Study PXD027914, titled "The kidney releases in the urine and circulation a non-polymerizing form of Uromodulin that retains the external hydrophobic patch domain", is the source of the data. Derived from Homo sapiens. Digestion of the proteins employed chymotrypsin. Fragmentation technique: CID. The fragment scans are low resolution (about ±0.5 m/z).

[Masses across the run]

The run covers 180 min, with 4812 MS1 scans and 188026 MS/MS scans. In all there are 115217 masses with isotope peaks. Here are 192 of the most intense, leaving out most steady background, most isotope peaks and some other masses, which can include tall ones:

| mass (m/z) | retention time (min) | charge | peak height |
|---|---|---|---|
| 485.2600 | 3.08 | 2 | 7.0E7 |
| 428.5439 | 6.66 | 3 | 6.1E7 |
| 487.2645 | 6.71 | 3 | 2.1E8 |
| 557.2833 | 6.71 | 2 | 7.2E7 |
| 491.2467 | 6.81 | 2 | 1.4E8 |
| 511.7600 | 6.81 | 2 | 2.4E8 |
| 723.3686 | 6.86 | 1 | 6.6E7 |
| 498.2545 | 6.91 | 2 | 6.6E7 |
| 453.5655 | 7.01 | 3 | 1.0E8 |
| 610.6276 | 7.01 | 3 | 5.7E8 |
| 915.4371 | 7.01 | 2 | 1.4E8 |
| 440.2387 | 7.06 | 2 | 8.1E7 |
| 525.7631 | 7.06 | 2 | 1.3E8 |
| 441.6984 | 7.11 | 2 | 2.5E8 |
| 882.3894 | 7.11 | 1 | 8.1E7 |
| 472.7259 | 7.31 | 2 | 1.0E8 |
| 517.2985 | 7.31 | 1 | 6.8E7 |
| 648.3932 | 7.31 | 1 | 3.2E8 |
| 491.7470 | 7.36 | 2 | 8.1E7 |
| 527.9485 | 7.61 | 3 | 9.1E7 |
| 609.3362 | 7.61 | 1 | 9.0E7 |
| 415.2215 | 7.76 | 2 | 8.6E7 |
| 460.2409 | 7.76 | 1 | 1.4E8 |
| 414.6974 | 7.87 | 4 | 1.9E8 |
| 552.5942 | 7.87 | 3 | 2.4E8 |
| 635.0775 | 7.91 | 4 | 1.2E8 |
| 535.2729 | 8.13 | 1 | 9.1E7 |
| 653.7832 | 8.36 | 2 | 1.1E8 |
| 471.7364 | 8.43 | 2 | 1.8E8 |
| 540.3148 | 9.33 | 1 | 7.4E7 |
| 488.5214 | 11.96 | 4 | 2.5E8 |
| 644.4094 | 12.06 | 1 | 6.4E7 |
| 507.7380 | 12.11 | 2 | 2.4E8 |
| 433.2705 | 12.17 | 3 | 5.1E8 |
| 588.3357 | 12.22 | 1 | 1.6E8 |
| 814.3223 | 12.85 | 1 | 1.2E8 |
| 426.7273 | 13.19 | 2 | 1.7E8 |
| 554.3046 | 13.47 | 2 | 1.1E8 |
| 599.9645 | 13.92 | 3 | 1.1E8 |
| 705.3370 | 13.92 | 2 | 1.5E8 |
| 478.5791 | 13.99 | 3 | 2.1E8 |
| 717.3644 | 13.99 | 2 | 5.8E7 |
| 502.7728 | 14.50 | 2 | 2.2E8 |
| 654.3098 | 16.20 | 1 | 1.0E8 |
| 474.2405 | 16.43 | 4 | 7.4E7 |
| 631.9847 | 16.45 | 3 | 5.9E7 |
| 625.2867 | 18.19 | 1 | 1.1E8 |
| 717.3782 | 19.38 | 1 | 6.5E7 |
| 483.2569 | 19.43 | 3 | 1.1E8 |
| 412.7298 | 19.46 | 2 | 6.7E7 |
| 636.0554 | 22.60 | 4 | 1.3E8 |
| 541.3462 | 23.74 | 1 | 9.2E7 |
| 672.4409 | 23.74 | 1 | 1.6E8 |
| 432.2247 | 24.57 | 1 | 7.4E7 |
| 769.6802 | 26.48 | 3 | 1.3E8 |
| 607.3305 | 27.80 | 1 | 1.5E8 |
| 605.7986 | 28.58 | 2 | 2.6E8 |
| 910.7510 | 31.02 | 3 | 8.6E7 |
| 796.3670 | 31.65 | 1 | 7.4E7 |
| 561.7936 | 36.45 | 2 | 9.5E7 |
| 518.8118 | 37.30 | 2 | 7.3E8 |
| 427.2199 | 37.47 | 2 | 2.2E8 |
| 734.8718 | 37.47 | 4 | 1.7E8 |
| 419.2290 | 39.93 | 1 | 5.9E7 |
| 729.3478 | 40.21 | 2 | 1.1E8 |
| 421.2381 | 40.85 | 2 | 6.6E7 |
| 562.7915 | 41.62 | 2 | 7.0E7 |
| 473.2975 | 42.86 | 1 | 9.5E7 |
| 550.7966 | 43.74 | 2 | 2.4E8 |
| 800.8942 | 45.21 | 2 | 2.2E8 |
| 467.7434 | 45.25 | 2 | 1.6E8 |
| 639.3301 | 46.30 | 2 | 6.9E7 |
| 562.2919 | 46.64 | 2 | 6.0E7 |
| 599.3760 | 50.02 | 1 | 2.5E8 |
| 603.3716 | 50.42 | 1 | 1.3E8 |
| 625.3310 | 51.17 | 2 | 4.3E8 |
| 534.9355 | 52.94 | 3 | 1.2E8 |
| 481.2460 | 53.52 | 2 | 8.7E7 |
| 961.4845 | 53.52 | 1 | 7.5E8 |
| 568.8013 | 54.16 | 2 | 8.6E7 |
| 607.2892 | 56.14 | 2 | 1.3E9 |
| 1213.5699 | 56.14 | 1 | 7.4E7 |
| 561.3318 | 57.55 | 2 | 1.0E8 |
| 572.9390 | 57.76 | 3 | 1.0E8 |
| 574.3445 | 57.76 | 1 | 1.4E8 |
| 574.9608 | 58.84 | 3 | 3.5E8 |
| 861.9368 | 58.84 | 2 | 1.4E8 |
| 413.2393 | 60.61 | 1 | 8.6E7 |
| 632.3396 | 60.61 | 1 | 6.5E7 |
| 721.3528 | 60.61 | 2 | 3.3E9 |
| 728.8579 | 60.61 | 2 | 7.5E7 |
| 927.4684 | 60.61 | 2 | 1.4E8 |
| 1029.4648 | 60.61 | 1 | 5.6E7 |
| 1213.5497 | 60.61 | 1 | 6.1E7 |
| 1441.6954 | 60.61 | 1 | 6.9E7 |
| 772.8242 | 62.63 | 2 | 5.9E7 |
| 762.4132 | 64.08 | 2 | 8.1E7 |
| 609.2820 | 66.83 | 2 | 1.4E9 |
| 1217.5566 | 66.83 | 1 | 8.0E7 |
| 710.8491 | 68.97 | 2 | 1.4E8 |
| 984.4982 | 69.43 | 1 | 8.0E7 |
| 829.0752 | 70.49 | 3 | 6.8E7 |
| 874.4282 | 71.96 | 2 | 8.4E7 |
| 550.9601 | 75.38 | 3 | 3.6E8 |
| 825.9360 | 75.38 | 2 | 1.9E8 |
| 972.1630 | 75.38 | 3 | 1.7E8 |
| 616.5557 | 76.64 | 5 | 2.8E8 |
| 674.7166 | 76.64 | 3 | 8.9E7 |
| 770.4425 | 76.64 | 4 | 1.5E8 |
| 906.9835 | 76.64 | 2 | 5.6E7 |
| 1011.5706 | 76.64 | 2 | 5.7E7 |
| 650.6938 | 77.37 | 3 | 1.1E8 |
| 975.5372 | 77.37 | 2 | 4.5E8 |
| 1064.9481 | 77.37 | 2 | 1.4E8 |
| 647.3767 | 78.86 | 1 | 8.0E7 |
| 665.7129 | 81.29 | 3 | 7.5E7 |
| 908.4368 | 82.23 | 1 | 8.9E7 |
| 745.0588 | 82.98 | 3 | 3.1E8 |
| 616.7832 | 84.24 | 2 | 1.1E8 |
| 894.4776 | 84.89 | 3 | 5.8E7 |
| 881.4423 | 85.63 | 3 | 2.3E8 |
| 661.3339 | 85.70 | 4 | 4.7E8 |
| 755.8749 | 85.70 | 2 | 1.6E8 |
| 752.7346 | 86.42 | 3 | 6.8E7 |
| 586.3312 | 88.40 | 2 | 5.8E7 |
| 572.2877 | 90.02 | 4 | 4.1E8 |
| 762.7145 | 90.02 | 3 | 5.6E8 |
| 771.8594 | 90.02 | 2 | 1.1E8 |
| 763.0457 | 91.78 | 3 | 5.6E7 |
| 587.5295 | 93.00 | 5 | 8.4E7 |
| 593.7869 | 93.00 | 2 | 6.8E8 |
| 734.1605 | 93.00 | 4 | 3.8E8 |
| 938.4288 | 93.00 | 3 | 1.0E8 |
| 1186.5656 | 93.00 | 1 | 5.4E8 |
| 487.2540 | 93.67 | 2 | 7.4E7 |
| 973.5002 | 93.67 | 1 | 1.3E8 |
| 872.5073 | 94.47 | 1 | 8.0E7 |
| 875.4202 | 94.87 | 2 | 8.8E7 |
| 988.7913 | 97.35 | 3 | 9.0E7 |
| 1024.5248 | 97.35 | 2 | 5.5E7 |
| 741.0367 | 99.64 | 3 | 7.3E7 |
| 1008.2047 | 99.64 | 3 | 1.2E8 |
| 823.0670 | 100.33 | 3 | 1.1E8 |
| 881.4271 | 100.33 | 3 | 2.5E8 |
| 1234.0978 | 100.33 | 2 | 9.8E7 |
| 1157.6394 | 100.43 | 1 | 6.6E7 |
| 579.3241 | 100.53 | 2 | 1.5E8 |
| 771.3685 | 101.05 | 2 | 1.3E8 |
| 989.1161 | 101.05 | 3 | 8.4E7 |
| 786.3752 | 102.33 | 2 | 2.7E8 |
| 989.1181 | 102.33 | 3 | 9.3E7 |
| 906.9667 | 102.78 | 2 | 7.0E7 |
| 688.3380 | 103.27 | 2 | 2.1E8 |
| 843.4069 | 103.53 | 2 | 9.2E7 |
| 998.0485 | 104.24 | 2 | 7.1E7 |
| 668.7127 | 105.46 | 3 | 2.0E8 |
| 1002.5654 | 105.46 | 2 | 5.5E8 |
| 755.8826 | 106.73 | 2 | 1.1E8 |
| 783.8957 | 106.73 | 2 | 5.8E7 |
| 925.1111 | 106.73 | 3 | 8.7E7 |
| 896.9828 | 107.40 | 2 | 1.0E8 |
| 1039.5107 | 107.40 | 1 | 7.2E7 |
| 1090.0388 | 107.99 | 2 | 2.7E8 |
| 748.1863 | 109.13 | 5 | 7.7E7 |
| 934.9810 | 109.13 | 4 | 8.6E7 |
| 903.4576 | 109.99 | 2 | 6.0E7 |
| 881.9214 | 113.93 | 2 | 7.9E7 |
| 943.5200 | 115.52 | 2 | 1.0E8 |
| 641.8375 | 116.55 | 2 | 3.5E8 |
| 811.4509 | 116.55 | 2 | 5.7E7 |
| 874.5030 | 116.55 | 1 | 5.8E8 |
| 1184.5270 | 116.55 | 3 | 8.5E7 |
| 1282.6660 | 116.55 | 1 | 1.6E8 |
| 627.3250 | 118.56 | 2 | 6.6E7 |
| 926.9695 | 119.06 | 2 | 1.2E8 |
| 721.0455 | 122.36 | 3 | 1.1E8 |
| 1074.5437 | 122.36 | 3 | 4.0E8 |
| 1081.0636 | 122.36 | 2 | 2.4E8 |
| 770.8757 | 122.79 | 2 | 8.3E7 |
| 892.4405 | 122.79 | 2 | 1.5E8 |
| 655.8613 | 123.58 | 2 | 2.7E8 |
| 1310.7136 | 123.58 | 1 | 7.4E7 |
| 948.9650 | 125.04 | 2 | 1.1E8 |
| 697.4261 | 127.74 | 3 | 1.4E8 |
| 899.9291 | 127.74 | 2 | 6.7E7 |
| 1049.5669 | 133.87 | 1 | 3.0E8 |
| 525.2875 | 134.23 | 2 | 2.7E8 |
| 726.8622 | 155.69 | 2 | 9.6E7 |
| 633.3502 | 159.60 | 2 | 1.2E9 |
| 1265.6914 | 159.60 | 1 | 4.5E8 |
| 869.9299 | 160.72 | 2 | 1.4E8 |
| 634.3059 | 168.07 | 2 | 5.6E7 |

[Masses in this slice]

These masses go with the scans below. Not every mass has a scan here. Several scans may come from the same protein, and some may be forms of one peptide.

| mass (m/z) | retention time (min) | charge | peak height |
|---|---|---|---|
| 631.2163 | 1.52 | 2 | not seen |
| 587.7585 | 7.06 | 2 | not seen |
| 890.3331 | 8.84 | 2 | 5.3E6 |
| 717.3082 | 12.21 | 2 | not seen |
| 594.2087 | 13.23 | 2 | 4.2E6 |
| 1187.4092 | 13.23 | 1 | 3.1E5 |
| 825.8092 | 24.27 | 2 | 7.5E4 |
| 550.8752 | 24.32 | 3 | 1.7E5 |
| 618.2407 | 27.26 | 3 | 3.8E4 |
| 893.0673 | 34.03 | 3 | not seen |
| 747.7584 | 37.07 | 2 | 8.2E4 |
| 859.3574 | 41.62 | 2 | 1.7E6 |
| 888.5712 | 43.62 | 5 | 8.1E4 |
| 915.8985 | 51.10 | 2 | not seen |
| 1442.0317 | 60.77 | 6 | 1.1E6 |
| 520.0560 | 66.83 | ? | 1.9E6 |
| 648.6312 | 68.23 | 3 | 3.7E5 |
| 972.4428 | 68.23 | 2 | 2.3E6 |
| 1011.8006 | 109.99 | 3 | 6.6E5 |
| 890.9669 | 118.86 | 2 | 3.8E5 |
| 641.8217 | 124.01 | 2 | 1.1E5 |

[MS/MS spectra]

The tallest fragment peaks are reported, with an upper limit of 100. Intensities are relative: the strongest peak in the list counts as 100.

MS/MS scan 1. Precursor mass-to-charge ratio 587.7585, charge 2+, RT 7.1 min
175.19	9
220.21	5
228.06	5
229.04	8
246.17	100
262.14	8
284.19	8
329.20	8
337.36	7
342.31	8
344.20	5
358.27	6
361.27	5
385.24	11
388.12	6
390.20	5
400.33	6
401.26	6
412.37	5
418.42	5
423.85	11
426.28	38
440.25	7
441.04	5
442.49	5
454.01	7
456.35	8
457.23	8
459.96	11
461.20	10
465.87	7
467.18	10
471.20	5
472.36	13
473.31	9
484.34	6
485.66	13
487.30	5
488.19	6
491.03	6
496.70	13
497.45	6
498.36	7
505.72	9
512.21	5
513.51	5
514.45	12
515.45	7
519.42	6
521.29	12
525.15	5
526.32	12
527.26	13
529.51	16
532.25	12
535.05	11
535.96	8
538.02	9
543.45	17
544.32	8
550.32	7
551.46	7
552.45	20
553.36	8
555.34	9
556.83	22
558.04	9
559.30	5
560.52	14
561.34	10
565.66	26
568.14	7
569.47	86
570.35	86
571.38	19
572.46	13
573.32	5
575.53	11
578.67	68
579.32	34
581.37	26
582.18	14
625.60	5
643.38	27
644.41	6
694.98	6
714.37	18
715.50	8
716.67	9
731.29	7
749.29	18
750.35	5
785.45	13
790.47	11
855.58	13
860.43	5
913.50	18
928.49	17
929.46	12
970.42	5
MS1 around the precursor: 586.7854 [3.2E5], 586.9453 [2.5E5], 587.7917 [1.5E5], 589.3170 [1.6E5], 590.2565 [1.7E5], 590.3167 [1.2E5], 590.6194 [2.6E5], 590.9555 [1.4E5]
What each peak is: y1 = 175.19; b2 = 262.14; y3 = 329.20; b3 = 390.20; y4 = 426.28; b4 = 461.20; b5 = 532.25; parent-H2O 2+ = 578.67; y6 = 643.38; y6 M+1 = 644.41; y7 = 714.37; y7 M+1 = 715.50; b7-H2O = 731.29; b7 = 749.29; b7 M+1 = 750.35; y8 = 785.45; y9 = 913.50
Proposed sequence: TC(+57.02)QAAGC(+57.02)PPGR
Assignment confidence: firm
Source protein: IgGFc-binding protein (FCGBP, Q9Y6R7)

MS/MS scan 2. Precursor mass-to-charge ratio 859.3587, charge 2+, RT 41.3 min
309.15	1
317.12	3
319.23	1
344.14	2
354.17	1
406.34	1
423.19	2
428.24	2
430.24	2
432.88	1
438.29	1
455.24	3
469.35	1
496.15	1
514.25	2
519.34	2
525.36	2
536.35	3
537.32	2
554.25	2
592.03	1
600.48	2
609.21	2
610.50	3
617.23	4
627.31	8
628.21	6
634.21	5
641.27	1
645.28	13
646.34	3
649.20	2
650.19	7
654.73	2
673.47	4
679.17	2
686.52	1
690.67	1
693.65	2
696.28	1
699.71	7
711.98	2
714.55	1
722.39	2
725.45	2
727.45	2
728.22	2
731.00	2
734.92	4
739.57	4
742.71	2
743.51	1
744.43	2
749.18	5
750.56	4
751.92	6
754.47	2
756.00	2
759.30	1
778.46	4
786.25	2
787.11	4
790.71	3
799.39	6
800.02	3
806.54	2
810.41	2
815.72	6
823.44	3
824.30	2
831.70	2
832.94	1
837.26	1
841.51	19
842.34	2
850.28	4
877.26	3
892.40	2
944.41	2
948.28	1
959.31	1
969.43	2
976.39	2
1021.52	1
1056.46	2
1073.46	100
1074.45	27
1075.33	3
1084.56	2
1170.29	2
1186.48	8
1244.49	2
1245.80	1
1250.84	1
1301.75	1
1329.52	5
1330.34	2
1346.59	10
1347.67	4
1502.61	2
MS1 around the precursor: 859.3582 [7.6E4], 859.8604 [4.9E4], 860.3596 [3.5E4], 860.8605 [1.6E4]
What each peak is: b6-H2O = 627.31; y5 = 634.21; b6 = 645.28; b6 M+1 = 646.34; y6 = 749.18; y13 2+ = 751.92; b8-H2O = 823.44; b8-H2O M+1 = 824.30; b8 = 841.51; b8 M+1 = 842.34; y7 = 877.26; b9 = 969.43; y9 = 1073.46; y9 M+1 = 1074.45; y10 = 1186.48; b11 = 1244.49; y11-NH3 = 1329.52; y11-NH3 M+1 = 1330.34; y11 = 1346.59; y11 M+1 = 1347.67; y13 = 1502.61
Proposed sequence: SQGVC(+57.02)IPVQDC(+57.02)GC(+57.02)TH
Assignment confidence: firm
Source protein: IgGFc-binding protein (FCGBP, Q9Y6R7)

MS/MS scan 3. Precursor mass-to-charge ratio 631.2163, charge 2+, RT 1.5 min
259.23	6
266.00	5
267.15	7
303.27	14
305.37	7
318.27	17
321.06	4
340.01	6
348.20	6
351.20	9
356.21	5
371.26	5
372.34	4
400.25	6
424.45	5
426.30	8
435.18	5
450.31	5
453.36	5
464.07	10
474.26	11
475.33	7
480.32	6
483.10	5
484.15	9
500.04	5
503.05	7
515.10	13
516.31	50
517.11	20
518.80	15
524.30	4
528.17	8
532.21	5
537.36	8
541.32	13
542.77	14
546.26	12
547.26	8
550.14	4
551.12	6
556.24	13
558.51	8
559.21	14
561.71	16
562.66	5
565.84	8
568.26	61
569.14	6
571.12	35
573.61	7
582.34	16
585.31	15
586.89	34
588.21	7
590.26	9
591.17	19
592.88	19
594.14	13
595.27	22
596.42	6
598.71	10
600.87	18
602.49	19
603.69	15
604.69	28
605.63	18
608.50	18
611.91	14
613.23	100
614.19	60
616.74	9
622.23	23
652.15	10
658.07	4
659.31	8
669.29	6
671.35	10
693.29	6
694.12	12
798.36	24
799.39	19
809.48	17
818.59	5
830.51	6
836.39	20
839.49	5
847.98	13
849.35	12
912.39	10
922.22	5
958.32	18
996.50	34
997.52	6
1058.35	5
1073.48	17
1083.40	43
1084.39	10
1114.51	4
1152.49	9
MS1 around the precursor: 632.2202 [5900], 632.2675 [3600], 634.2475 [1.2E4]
What each peak is: y2 = 266.00; y5 2+ = 356.21; y3 = 426.30; b4 = 464.07; y8 2+ = 537.36; b5 = 551.12; y4 = 582.34; parent-H2O 2+ = 622.23; y5-H2O = 693.29; y6 = 798.36; b7 = 836.39; y7 = 958.32; b8 = 996.50; b8 M+1 = 997.52; y8 = 1073.48; b9 = 1083.40; b9 M+1 = 1084.39
Proposed sequence: TSDC(+57.02)SERC(+57.02)SC(+57.02)
Assignment confidence: good
Source protein: IgGFc-binding protein (FCGBP, Q9Y6R7)

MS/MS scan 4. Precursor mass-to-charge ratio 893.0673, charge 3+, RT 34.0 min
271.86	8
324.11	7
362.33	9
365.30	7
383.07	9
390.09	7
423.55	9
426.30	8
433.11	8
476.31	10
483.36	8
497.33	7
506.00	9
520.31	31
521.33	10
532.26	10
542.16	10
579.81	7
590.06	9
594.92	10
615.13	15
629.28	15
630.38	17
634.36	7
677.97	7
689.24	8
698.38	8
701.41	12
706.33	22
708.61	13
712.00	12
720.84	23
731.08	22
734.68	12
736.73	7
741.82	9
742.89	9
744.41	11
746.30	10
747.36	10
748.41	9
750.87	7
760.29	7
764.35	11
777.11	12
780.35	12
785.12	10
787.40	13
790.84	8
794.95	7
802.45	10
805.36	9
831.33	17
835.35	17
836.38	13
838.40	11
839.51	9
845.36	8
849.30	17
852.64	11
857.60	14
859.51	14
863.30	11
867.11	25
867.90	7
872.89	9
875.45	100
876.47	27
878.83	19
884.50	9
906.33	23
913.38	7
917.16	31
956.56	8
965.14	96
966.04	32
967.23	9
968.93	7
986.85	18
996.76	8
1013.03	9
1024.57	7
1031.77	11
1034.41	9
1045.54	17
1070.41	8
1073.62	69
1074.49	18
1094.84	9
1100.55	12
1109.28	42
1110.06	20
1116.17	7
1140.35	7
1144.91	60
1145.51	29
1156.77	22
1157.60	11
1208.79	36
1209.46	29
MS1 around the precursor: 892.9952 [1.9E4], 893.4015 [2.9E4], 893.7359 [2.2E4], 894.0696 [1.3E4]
What each peak is: y2 = 365.30; b3 = 390.09; b5 = 532.26; y5 = 706.33; b13 2+ = 708.61; y11 2+ = 712.00; y6 = 835.35; y7 = 906.33; y16 2+ = 965.14; y8 = 1034.41; y18 2+ = 1073.62; y19 2+ = 1109.28; y20 2+ = 1144.91; y21 2+ = 1208.79
Proposed sequence: TC(+57.02)QAAGC(+57.02)PPGRVC(+57.02)EVKAEARNC(+57.02)W
Assignment confidence: firm
Source protein: IgGFc-binding protein (FCGBP, Q9Y6R7)

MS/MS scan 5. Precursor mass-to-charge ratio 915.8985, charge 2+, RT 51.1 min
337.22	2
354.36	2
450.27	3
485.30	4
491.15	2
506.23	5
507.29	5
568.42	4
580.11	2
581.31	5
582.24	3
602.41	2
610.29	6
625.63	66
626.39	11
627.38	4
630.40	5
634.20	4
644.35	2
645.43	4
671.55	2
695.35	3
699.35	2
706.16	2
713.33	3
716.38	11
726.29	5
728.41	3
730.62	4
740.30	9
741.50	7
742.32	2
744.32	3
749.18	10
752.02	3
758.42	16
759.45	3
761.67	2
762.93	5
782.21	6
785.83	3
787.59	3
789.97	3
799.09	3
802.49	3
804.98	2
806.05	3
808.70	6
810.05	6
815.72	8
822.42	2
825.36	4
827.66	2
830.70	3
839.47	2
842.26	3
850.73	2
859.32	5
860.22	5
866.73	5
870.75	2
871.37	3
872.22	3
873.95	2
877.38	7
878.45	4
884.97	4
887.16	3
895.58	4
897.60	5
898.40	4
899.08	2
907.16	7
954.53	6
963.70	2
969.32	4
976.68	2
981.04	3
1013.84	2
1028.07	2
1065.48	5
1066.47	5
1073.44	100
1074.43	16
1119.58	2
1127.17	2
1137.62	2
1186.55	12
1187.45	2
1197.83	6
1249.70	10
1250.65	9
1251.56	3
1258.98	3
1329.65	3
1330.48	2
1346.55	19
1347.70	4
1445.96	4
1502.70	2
Against scan 2, this peptide measures about 113.08 Da heavier. Recurring here: that scan's y5, y6, y7, y9, y10, y11 and y13. Moved by the same mass: that scan's b6 to 758.42 (b7 here), b8 to 954.53 (b9 here).
What each peak is: b5 = 485.30; y5 = 634.20; b6 = 645.43; b7-H2O = 740.30; y6 = 749.18; b7 = 758.42; b7 M+1 = 759.45; y7 = 877.38; y7 M+1 = 878.45; b9 = 954.53; b10-NH3 = 1065.48; y9 = 1073.44; y9 M+1 = 1074.43; y10 = 1186.55; y10 M+1 = 1187.45; y11 = 1346.55; y11 M+1 = 1347.70; y13 = 1502.70
Proposed sequence: LSQGVC(+57.02)IPVQDC(+57.02)GC(+57.02)TH
Assignment confidence: firm
Source protein: IgGFc-binding protein (FCGBP, Q9Y6R7)

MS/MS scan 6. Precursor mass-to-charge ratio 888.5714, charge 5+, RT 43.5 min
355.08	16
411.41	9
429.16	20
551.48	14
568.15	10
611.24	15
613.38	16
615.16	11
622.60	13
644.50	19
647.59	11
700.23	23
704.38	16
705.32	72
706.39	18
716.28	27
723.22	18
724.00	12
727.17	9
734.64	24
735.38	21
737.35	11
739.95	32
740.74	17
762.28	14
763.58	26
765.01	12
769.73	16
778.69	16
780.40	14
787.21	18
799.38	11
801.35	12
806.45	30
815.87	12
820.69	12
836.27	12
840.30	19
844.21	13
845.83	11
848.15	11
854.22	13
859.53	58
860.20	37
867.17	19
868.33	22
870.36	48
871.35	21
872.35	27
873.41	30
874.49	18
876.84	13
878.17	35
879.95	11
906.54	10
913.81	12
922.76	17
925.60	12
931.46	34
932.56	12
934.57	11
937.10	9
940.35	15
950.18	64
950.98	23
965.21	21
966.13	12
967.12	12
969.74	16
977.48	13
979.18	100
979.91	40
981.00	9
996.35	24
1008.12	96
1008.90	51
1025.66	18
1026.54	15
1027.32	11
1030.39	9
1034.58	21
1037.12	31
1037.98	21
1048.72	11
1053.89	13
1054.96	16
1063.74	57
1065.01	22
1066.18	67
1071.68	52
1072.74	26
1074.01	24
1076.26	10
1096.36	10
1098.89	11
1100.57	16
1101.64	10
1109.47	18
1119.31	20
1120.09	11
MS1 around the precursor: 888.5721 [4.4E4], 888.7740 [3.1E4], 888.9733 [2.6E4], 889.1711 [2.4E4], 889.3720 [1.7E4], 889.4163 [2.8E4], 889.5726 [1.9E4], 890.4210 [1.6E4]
What each peak is: y19 3+ = 739.95; y21 3+ = 806.45; b7 = 836.27; y22 3+ = 859.53; y7 = 906.54; y25 3+ = 950.18; b8 = 996.35; y27 3+ = 1008.12; y8 = 1034.58; y28 3+ = 1037.12; y29 3+ = 1066.18
Proposed sequence: TSDC(+57.02)SERC(+57.02)SC(+57.02)SSSSGLTC(+57.02)QAAGC(+57.02)PPGRVC(+57.02)EVKAEARNC(+57.02)W picked at isotope +1
Assignment confidence: good
Lower-ranked matches: TSDC(+57.02)SERC(+57.02)SC(+57.02)SSSSGLTC(+57.02)QAAGC(+57.02)PPGRVC(+57.02)EVKAEARN(+0.98)C(+57.02)W [speculative]
Source protein: IgGFc-binding protein (FCGBP, Q9Y6R7)

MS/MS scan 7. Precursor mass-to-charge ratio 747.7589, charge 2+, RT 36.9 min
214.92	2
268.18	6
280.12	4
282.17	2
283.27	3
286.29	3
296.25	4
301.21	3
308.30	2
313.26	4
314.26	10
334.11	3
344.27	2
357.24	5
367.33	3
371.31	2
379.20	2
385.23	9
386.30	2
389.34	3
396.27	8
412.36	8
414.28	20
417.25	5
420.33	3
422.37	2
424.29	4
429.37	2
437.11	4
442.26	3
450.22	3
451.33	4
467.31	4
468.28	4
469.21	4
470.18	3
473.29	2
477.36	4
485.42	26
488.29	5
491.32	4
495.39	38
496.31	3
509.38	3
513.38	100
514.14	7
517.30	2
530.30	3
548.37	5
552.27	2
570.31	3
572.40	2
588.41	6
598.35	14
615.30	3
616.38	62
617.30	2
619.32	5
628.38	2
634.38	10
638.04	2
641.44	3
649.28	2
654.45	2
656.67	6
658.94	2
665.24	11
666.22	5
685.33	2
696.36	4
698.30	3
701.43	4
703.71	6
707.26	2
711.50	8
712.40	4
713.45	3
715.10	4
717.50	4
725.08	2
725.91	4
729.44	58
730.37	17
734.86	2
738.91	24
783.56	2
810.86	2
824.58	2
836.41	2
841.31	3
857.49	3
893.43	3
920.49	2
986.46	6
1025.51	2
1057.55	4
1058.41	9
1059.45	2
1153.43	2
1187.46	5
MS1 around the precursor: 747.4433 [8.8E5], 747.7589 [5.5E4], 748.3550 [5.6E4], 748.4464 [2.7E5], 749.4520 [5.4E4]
What each peak is: a2 = 280.12; y4 = 552.27; b10 2+ = 665.24; parent-H2O 2+ = 738.91; y6 = 841.31; y8 = 1058.41; y8 M+1 = 1059.45; y9 = 1187.46
Proposed sequence: C(+57.02)FEGC(+57.02)EC(+57.02)DDRF
Assignment confidence: tentative
Source protein: IgGFc-binding protein (FCGBP, Q9Y6R7), if the peptide is right

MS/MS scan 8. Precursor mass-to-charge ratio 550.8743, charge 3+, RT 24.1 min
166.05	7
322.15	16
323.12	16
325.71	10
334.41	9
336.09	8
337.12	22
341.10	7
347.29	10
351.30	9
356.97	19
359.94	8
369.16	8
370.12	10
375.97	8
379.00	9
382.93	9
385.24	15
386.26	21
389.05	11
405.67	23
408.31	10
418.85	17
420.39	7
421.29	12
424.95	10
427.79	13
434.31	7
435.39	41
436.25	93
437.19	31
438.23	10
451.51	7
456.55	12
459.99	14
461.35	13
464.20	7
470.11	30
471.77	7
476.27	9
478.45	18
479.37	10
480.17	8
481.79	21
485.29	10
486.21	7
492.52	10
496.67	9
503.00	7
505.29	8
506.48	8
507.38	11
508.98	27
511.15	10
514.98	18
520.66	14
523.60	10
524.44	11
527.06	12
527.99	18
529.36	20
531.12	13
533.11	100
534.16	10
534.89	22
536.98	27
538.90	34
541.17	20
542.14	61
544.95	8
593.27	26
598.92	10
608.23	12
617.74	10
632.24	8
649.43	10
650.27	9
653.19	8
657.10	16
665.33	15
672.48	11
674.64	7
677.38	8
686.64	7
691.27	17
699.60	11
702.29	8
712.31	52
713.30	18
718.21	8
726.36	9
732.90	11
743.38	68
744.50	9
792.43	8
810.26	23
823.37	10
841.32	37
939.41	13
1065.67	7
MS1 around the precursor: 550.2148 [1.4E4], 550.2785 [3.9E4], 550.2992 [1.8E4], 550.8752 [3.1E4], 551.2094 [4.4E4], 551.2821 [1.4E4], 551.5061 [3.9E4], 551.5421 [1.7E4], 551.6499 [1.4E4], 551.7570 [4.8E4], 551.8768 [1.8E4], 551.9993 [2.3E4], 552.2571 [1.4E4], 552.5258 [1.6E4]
What each peak is: y1 = 166.05; y2 = 322.15; b5 2+ = 325.71; b6 2+ = 405.67; y6 2+ = 421.29; a3 = 436.25; y3 = 437.19; y3 M+1 = 438.23; b3 = 464.20; b7 2+ = 470.11; parent-H2O 3+ = 544.95; b4 = 593.27; b5-H2O = 632.24; b10 2+ = 665.33; y5 = 712.31; y5 M+1 = 713.30; b11 2+ = 743.38; b6 = 810.26; y6 = 841.32; b7 = 939.41
Proposed sequence: RC(+57.02)FEGC(+57.02)EC(+57.02)DDRF
Assignment confidence: firm
Source protein: IgGFc-binding protein (FCGBP, Q9Y6R7)

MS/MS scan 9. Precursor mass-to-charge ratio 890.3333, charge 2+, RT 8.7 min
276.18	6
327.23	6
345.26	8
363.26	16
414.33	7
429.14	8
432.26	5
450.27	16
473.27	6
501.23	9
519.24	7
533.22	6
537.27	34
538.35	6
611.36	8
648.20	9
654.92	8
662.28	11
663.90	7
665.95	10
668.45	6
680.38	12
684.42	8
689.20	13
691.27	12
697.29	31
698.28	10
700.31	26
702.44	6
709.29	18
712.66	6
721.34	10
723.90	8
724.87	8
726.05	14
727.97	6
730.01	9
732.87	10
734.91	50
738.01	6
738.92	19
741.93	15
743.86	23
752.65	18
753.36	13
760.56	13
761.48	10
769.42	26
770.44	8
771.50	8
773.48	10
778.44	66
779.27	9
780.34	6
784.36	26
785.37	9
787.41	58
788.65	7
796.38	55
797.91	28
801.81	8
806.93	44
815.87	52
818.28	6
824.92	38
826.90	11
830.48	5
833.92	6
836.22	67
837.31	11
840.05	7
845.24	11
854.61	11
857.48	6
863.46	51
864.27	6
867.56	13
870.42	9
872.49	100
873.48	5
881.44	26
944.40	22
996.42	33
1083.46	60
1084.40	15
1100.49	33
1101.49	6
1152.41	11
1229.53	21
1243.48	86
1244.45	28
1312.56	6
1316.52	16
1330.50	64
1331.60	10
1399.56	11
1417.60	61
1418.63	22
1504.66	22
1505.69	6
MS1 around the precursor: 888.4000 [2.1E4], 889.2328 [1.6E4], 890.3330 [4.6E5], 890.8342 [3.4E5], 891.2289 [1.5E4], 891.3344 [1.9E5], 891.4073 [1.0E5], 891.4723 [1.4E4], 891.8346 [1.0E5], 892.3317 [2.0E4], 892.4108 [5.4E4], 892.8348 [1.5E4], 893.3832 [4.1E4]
Against scan 3, the neutral mass is about 518.23 Da heavier. Recurring here: that scan's b7, b8 and b9. Moved by the same mass: scan 3's y2 to 784.36 (y8 here), y3 to 944.40 (y9 here), y4 to 1100.49 (y10 here), y6 to 1316.52 (y12 here).
What each peak is: y4-H2O = 345.26; y4 = 363.26; y5-H2O = 432.26; y5 = 450.27; y6-H2O = 519.24; b5-H2O = 533.22; y6 = 537.27; y6 M+1 = 538.35; b6-H2O = 662.28; b11 2+ = 665.95; b6 = 680.38; y7 = 697.29; y7 M+1 = 698.28; b12 2+ = 709.29; y13-H2O 2+ = 730.01; y13 2+ = 738.92; y8 = 784.36; y8 M+1 = 785.37; y14 2+ or b14 2+ = 796.38; b7-H2O = 818.28; b15 2+ = 824.92; b7 = 836.22; b7 M+1 = 837.31; y15 2+ = 840.05; parent-H2O 2+ = 881.44; y9 = 944.40; b8 = 996.42; b9 = 1083.46; b9 M+1 = 1084.40; y10 = 1100.49; y10 M+1 = 1101.49; y11 = 1229.53; b10 = 1243.48; b10 M+1 = 1244.45; b11-H2O = 1312.56; y12 = 1316.52; b11 = 1330.50; b11 M+1 = 1331.60; b12-H2O = 1399.56; b12 = 1417.60; b12 M+1 = 1418.63; b13 = 1504.66; b13 M+1 = 1505.69
Proposed sequence: TSDC(+57.02)SERC(+57.02)SC(+57.02)SSSSGL
Assignment confidence: firm
Source protein: IgGFc-binding protein (FCGBP, Q9Y6R7)

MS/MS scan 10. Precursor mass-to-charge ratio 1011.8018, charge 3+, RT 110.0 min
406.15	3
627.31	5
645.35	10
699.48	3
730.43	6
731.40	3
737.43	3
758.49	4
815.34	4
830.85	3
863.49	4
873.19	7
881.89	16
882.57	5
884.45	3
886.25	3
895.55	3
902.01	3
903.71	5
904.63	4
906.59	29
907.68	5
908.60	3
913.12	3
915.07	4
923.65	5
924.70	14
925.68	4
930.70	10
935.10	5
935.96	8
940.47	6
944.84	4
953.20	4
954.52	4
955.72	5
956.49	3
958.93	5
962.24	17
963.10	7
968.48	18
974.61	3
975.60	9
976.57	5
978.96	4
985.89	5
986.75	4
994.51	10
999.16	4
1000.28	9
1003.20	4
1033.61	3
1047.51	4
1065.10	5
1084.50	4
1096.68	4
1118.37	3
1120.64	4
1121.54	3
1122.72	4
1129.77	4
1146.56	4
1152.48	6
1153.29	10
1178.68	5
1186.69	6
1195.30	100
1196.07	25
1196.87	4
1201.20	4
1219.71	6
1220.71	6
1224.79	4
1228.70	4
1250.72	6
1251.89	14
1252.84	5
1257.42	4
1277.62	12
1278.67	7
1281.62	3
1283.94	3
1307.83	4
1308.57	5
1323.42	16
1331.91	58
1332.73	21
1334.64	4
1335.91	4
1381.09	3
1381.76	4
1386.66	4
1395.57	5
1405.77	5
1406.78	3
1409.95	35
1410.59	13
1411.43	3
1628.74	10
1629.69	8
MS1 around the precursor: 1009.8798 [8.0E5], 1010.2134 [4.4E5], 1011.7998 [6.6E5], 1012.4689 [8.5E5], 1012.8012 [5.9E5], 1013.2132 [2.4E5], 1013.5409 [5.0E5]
What each peak is: b6-H2O = 627.31; b6 = 645.35; y7 = 730.43; b25 3+ = 930.70; b26 3+ = 968.48; y17 2+ = 975.60; b10 = 1084.50; y20 2+ = 1146.56; y21 2+ = 1195.30; y11 = 1219.71; y11 M+1 = 1220.71; b22 2+ = 1250.72; y22 2+ = 1251.89; y23 2+ = 1331.91; y12 = 1334.64; y24 2+ = 1381.09; y25 2+ = 1409.95
Proposed sequence: SQGVC(+57.02)IPVQDC(+57.02)GC(+57.02)THN(+0.98)GRYLPVN(+0.98)SSLL
Assignment confidence: good
Source protein: IgGFc-binding protein (FCGBP, Q9Y6R7)

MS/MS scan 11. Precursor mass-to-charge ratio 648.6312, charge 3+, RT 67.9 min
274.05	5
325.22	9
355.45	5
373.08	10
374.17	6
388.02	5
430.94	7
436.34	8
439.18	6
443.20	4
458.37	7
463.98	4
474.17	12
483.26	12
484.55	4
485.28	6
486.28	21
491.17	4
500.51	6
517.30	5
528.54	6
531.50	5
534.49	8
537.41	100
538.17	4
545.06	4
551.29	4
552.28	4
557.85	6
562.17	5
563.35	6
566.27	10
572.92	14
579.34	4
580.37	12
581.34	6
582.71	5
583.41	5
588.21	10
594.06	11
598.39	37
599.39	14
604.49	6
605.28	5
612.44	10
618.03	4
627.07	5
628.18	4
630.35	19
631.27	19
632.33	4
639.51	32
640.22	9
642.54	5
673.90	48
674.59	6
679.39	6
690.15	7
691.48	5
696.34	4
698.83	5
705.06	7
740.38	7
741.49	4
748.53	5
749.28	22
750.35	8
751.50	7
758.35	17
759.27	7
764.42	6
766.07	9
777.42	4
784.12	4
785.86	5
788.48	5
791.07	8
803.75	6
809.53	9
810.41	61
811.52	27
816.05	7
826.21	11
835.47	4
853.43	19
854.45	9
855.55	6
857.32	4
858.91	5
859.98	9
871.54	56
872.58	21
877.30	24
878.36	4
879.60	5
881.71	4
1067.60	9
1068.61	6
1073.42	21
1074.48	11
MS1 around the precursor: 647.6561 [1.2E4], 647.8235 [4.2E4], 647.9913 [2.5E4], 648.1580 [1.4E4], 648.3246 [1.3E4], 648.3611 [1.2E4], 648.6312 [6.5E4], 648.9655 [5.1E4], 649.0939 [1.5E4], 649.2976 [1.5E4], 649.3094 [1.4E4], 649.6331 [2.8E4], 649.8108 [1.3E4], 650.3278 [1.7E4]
Compared with scan 5, the neutral mass is about 113.09 Da heavier. Shared peaks include scan 5's y6, y7 and y9. Shifted by that mass: scan 5's b6 to 758.35 (b7 here), b7 to 871.54 (b8 here), b9 to 1067.60 (b10 here).
What each peak is: y4 = 474.17; b10 2+ = 534.49; y9 2+ = 537.41; b6-H2O = 580.37; y10 2+ = 594.06; b6 or b11 2+ = 598.39; y11 2+ = 673.90; b7-H2O = 740.38; b7-H2O M+1 = 741.49; y6 = 749.28; y6 M+1 = 750.35; b7 = 758.35; b7 M+1 = 759.27; b8-H2O = 853.43; b8-H2O M+1 = 854.45; b8 = 871.54; b8 M+1 = 872.58; y7 = 877.30; y7 M+1 = 878.36; b10 = 1067.60; b10 M+1 = 1068.61; y9 = 1073.42; y9 M+1 = 1074.48
Proposed sequence: LLSQGVC(+57.02)IPVQDC(+57.02)GC(+57.02)TH
Assignment confidence: firm
Source protein: IgGFc-binding protein (FCGBP, Q9Y6R7)

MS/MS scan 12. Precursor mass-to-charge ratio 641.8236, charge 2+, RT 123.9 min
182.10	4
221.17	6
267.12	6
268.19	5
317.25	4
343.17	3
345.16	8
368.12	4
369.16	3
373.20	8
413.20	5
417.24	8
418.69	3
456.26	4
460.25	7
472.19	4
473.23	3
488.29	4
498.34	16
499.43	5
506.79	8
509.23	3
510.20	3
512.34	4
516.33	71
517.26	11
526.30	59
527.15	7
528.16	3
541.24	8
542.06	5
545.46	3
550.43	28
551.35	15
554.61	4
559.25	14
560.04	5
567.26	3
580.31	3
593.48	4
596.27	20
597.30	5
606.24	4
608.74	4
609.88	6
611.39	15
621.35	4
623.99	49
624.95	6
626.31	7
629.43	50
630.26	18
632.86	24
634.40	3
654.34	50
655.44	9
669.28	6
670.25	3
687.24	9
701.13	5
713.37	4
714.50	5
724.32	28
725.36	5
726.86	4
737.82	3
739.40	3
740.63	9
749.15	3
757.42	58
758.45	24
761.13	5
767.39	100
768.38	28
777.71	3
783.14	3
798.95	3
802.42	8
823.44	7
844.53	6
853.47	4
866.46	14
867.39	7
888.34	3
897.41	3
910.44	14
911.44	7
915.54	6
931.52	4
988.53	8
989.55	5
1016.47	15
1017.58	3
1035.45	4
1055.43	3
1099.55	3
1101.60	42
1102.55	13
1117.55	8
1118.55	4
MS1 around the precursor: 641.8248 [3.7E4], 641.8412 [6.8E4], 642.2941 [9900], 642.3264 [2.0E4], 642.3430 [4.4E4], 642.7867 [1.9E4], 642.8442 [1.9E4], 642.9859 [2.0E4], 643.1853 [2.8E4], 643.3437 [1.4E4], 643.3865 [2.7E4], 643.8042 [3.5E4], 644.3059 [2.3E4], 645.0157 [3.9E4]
What each peak is: y2 = 267.12; a3 = 345.16; y3 = 368.12; b3 = 373.20; b4 = 460.25; b5-H2O = 541.24; b5 = 559.25; y5 = 596.27; y5 M+1 = 597.30; parent-H2O 2+ = 632.86; b7-H2O = 669.28; b7-H2O M+1 = 670.25; b7 = 687.24; y7 = 724.32; y7 M+1 = 725.36; b8 = 802.42; y8 = 823.44; b9-H2O = 897.41; y9 = 910.44; y9 M+1 = 911.44; b9 = 915.54; a10 = 988.53; b10 = 1016.47; b10 M+1 = 1017.58; b11-H2O = 1099.55; b11 = 1117.55; b11 M+1 = 1118.55
Proposed sequence: C(+57.02)VLSVGAN(+0.98)LTTF
Assignment confidence: good
Source protein: IgGFc-binding protein (FCGBP, Q9Y6R7)

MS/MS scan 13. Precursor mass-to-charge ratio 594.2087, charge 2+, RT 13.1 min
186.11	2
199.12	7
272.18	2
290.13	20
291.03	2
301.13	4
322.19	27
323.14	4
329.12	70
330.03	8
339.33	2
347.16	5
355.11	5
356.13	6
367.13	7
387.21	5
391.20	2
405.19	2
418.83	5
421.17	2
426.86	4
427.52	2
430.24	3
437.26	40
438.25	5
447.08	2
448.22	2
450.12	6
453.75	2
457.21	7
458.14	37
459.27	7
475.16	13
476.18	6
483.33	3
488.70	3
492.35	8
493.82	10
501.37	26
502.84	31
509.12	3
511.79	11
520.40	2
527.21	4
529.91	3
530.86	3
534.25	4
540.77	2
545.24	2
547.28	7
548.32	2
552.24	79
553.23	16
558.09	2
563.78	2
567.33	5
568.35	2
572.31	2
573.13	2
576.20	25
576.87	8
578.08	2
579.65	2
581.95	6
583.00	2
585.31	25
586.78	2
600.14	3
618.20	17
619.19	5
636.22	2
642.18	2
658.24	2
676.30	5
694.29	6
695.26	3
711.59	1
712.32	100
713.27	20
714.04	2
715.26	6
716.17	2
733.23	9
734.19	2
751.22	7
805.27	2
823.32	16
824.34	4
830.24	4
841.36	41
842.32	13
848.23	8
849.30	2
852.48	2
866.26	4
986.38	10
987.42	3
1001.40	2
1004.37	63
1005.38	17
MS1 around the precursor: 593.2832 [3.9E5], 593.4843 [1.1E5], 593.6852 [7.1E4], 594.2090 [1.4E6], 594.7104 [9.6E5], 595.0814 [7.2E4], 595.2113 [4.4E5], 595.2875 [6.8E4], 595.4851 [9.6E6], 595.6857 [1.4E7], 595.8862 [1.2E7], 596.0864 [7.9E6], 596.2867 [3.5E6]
Relative to scan 8, this peptide measures about 463.20 Da lighter. Recurring here: scan 8's y2, y3, y5 and y6. Moved by the same mass, divided by the ion's charge: that scan's b6 to 347.16 (b3 here), b11 2+ to 511.79 (b8 2+ here).
What each peak is: y2 = 322.19; b3-H2O = 329.12; b3 = 347.16; y3 = 437.26; y3 M+1 = 438.25; a4 = 448.22; b4-H2O = 458.14; b4-H2O M+1 = 459.27; y7-H2O 2+ = 492.35; y7 2+ = 501.37; b8 2+ = 511.79; y4-H2O = 534.25; y4 = 552.24; y4 M+1 = 553.23; parent-H2O 2+ = 585.31; b5-H2O = 618.20; b5-H2O M+1 = 619.19; b5 = 636.22; y5-H2O = 694.29; y5 = 712.32; y5 M+1 = 713.27; b6-H2O = 733.23; b6-H2O M+1 = 734.19; b6 = 751.22; y6-H2O = 823.32; y6 = 841.36; y6 M+1 = 842.32; b7-H2O = 848.23; b7-H2O M+1 = 849.30; b7 = 866.26; b8-H2O = 1004.37
Proposed sequence: EGC(+57.02)EC(+57.02)DDRF
Assignment confidence: firm
Source protein: IgGFc-binding protein (FCGBP, Q9Y6R7)

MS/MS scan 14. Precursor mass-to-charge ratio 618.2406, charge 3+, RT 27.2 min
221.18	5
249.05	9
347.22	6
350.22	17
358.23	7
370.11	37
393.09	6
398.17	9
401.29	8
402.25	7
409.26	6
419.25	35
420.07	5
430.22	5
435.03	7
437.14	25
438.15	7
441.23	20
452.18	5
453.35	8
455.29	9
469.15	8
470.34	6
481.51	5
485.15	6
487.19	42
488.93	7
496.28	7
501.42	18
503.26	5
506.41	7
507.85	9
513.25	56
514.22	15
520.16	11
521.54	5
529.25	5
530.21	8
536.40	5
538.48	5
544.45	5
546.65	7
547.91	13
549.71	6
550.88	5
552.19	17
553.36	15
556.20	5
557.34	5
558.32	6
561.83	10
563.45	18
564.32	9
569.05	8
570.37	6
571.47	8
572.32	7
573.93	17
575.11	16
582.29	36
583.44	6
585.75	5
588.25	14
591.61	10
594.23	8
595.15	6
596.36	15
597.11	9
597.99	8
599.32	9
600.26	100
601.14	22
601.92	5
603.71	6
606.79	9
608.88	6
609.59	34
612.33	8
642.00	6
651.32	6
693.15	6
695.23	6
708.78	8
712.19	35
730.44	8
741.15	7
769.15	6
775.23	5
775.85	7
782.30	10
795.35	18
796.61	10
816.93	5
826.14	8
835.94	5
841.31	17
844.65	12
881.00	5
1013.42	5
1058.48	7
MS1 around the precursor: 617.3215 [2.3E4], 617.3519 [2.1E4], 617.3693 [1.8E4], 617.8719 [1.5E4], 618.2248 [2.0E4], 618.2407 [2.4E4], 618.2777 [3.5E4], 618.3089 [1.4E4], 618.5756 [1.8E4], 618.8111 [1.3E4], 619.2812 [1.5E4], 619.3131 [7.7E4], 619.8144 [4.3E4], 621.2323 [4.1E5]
Against scan 8, the neutral mass is about 202.10 Da heavier. Shared peaks include scan 8's y3, y5 and y6. Moved by the same mass, divided by the ion's charge: that scan's b4 to 795.35 (b6 here), b7 2+ to 571.47 (b9 2+ here).
What each peak is: b6 2+ = 398.17; y3 = 437.14; y3 M+1 = 438.15; y7 2+ = 501.42; y4 = 552.19; b13 3+ = 563.45; b9 2+ = 571.47; y9 2+ = 594.23; b10 2+ = 651.32; y5-NH3 = 695.23; b11 2+ = 708.78; y5 = 712.19; b6 = 795.35; y6 = 841.31
Proposed sequence: TTRC(+57.02)FEGC(+57.02)EC(+57.02)DDRF
Assignment confidence: firm
Source protein: IgGFc-binding protein (FCGBP, Q9Y6R7)

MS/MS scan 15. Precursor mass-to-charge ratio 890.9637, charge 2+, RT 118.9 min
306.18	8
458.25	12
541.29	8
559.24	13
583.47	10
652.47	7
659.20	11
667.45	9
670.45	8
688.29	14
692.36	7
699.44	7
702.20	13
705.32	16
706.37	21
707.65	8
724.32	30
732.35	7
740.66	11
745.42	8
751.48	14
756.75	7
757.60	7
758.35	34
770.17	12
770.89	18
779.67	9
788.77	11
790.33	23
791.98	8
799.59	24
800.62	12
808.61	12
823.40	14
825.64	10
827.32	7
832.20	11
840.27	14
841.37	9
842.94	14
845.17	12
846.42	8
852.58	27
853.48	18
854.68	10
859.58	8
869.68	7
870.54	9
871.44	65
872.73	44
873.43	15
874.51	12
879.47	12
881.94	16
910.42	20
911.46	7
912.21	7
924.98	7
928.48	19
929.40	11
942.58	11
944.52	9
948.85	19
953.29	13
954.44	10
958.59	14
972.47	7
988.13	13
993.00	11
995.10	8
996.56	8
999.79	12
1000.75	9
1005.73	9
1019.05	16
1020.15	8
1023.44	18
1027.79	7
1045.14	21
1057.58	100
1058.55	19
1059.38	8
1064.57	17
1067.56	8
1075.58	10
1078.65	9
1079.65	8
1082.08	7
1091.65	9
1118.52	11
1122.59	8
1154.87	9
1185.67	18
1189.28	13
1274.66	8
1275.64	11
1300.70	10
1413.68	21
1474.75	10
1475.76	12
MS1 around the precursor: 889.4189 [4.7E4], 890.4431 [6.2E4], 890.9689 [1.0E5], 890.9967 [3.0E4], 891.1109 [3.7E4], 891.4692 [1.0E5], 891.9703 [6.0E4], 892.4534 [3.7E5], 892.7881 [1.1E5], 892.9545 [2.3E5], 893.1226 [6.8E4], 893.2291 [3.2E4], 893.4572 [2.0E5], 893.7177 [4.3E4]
Compared with scan 12, this peptide measures about 498.28 Da heavier. The peaks in common include scan 12's y7, y8 and y9. Shifted by that mass: that scan's b3 to 871.44 (b8 here), b4 to 958.59 (b9 here), b5 to 1057.58 (b10 here), b7 to 1185.67 (b12 here), b8 to 1300.70 (b13 here).
What each peak is: b6 = 659.20; y6 = 667.45; y7 = 724.32; b7 = 758.35; y8 = 823.40; b8 = 871.44; parent-H2O 2+ = 881.94; y9 = 910.42; y9 M+1 = 911.46; b9 = 958.59; y10 = 1023.44; b10 = 1057.58; b10 M+1 = 1058.55; y11 = 1122.59; b12 = 1185.67; b13 = 1300.70; b14 = 1413.68
Proposed sequence: ATRGLC(+57.02)VLSVGAN(+0.98)LTTF
Assignment confidence: firm
Source protein: IgGFc-binding protein (FCGBP, Q9Y6R7)

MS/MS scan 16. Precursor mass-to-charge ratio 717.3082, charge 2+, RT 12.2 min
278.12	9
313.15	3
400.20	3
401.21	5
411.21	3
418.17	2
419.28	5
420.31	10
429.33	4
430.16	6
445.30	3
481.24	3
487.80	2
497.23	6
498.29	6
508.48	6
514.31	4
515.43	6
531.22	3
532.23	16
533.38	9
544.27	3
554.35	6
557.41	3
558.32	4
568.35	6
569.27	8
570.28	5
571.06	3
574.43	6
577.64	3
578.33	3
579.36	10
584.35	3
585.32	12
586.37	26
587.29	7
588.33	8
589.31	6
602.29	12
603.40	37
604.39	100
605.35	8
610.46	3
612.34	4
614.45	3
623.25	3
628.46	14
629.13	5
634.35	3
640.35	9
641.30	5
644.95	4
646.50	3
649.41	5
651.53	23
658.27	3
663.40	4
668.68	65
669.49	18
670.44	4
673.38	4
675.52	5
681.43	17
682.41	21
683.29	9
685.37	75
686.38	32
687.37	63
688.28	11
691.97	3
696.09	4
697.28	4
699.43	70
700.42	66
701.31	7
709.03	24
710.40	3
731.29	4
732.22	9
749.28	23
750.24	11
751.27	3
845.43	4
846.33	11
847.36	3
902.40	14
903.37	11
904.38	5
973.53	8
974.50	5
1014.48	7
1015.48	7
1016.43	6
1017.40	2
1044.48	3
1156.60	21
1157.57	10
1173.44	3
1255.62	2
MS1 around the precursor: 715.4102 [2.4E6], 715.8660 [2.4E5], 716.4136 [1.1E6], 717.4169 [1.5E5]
Relative to scan 1, this peptide measures about 259.10 Da heavier. The peaks in common include that scan's b5 and b7. Moved by the same mass: that scan's y3 to 588.33 (y5 here), y4 to 685.37 (y6 here), y6 to 902.40 (y8 here), y7 to 973.53 (y9 here), y8 to 1044.48 (y10 here).
What each peak is: y2 = 278.12; b5-H2O = 514.31; b5 = 532.23; y5 = 588.33; b12 2+ = 628.46; y6 = 685.37; y6 M+1 = 686.38; b7-H2O = 731.29; b7-NH3 = 732.22; b7 = 749.28; b7 M+1 = 750.24; y7 = 845.43; b8 = 846.33; b8 M+1 = 847.36; y8 = 902.40; y9 = 973.53; y9 M+1 = 974.50; y10 = 1044.48; b11 = 1156.60; b11 M+1 = 1157.57; b12 = 1255.62
Proposed sequence: TC(+57.02)QAAGC(+57.02)PPGRVC(+57.02)
Assignment confidence: firm
Source protein: IgGFc-binding protein (FCGBP, Q9Y6R7)

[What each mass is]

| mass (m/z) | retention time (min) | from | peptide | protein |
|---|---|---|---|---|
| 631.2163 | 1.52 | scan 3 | TSDC(+57.02)SERC(+57.02)SC(+57.02) | FCGBP |
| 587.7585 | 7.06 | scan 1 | TC(+57.02)QAAGC(+57.02)PPGR | FCGBP |
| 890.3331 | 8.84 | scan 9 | TSDC(+57.02)SERC(+57.02)SC(+57.02)SSSSGL | FCGBP |
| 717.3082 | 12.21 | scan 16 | TC(+57.02)QAAGC(+57.02)PPGRVC(+57.02) | FCGBP |
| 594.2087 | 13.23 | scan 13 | EGC(+57.02)EC(+57.02)DDRF | FCGBP |
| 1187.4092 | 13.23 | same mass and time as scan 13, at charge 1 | EGC(+57.02)EC(+57.02)DDRF | FCGBP |
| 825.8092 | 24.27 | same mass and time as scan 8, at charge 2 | RC(+57.02)FEGC(+57.02)EC(+57.02)DDRF | FCGBP |
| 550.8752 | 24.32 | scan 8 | RC(+57.02)FEGC(+57.02)EC(+57.02)DDRF | FCGBP |
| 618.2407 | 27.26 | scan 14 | TTRC(+57.02)FEGC(+57.02)EC(+57.02)DDRF | FCGBP |
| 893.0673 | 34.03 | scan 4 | TC(+57.02)QAAGC(+57.02)PPGRVC(+57.02)EVKAEARNC(+57.02)W | FCGBP |
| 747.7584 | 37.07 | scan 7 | C(+57.02)FEGC(+57.02)EC(+57.02)DDRF (uncertain) | FCGBP, if the peptide is right |
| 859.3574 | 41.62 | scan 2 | SQGVC(+57.02)IPVQDC(+57.02)GC(+57.02)TH | FCGBP |
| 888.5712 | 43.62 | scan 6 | TSDC(+57.02)SERC(+57.02)SC(+57.02)SSSSGLTC(+57.02)QAAGC(+57.02)PPGRVC(+57.02)EVKAEARNC(+57.02)W picked at isotope +1 | FCGBP |
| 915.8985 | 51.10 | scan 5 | LSQGVC(+57.02)IPVQDC(+57.02)GC(+57.02)TH | FCGBP |
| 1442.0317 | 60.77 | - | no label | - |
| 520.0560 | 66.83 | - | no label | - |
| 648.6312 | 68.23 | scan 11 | LLSQGVC(+57.02)IPVQDC(+57.02)GC(+57.02)TH | FCGBP |
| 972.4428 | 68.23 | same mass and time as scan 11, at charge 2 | LLSQGVC(+57.02)IPVQDC(+57.02)GC(+57.02)TH | FCGBP |
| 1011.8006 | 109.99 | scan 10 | SQGVC(+57.02)IPVQDC(+57.02)GC(+57.02)THN(+0.98)GRYLPVN(+0.98)SSLL | FCGBP |
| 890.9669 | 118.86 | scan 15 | ATRGLC(+57.02)VLSVGAN(+0.98)LTTF | FCGBP |
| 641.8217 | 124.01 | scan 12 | C(+57.02)VLSVGAN(+0.98)LTTF | FCGBP |

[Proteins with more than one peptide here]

- Scans 1, 2, 3, 4, 5, 6, 8, 9, 10, 11, 12, 13, 14, 15 and 16: 15 peptides of IgGFc-binding protein (FCGBP, Q9Y6R7). These scans cover residues 5148-5246 of its 5405 residues. Scan 7 may belong here too.